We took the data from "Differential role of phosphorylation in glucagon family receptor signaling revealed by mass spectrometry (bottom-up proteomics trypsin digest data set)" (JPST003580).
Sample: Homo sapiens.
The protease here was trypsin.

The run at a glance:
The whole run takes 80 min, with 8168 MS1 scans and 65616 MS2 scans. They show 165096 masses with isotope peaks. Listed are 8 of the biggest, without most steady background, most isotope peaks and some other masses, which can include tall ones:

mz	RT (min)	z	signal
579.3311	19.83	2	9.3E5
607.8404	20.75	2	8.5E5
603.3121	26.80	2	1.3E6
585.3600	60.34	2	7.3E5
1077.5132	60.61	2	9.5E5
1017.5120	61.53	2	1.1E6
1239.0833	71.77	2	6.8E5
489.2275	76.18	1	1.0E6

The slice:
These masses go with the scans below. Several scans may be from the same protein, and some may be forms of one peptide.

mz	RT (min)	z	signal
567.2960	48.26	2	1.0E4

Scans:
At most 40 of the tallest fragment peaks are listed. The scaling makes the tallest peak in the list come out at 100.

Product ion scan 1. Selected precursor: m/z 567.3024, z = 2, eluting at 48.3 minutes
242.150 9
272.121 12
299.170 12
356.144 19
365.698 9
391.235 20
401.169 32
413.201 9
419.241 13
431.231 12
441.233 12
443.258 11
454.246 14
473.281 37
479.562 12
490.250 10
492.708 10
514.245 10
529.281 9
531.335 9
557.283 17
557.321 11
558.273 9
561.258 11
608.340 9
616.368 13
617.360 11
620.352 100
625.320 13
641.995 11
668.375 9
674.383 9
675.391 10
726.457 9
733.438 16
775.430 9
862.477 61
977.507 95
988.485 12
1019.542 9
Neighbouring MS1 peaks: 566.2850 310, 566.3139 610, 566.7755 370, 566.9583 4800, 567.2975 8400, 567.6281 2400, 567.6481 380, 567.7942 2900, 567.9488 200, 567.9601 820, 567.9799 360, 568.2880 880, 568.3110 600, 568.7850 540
Assignments:
- 620.352: y5
- 977.507: y8
- 862.477: y7
- 473.281: y4
- 401.169: b3
- 733.438: y6
- 299.170: int(GQL)
- 272.121: b2
- 514.245: b4
- 242.150: int(QL)
Assignment: (+57.02)-VDEIFGQLR (0.85); else none of these (0.15)
Protein: H/ACA ribonucleoprotein complex subunit 1 (GAR1, Q9NY12)

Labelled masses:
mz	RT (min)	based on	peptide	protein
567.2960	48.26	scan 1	(+57.02)-VDEIFGQLR	GAR1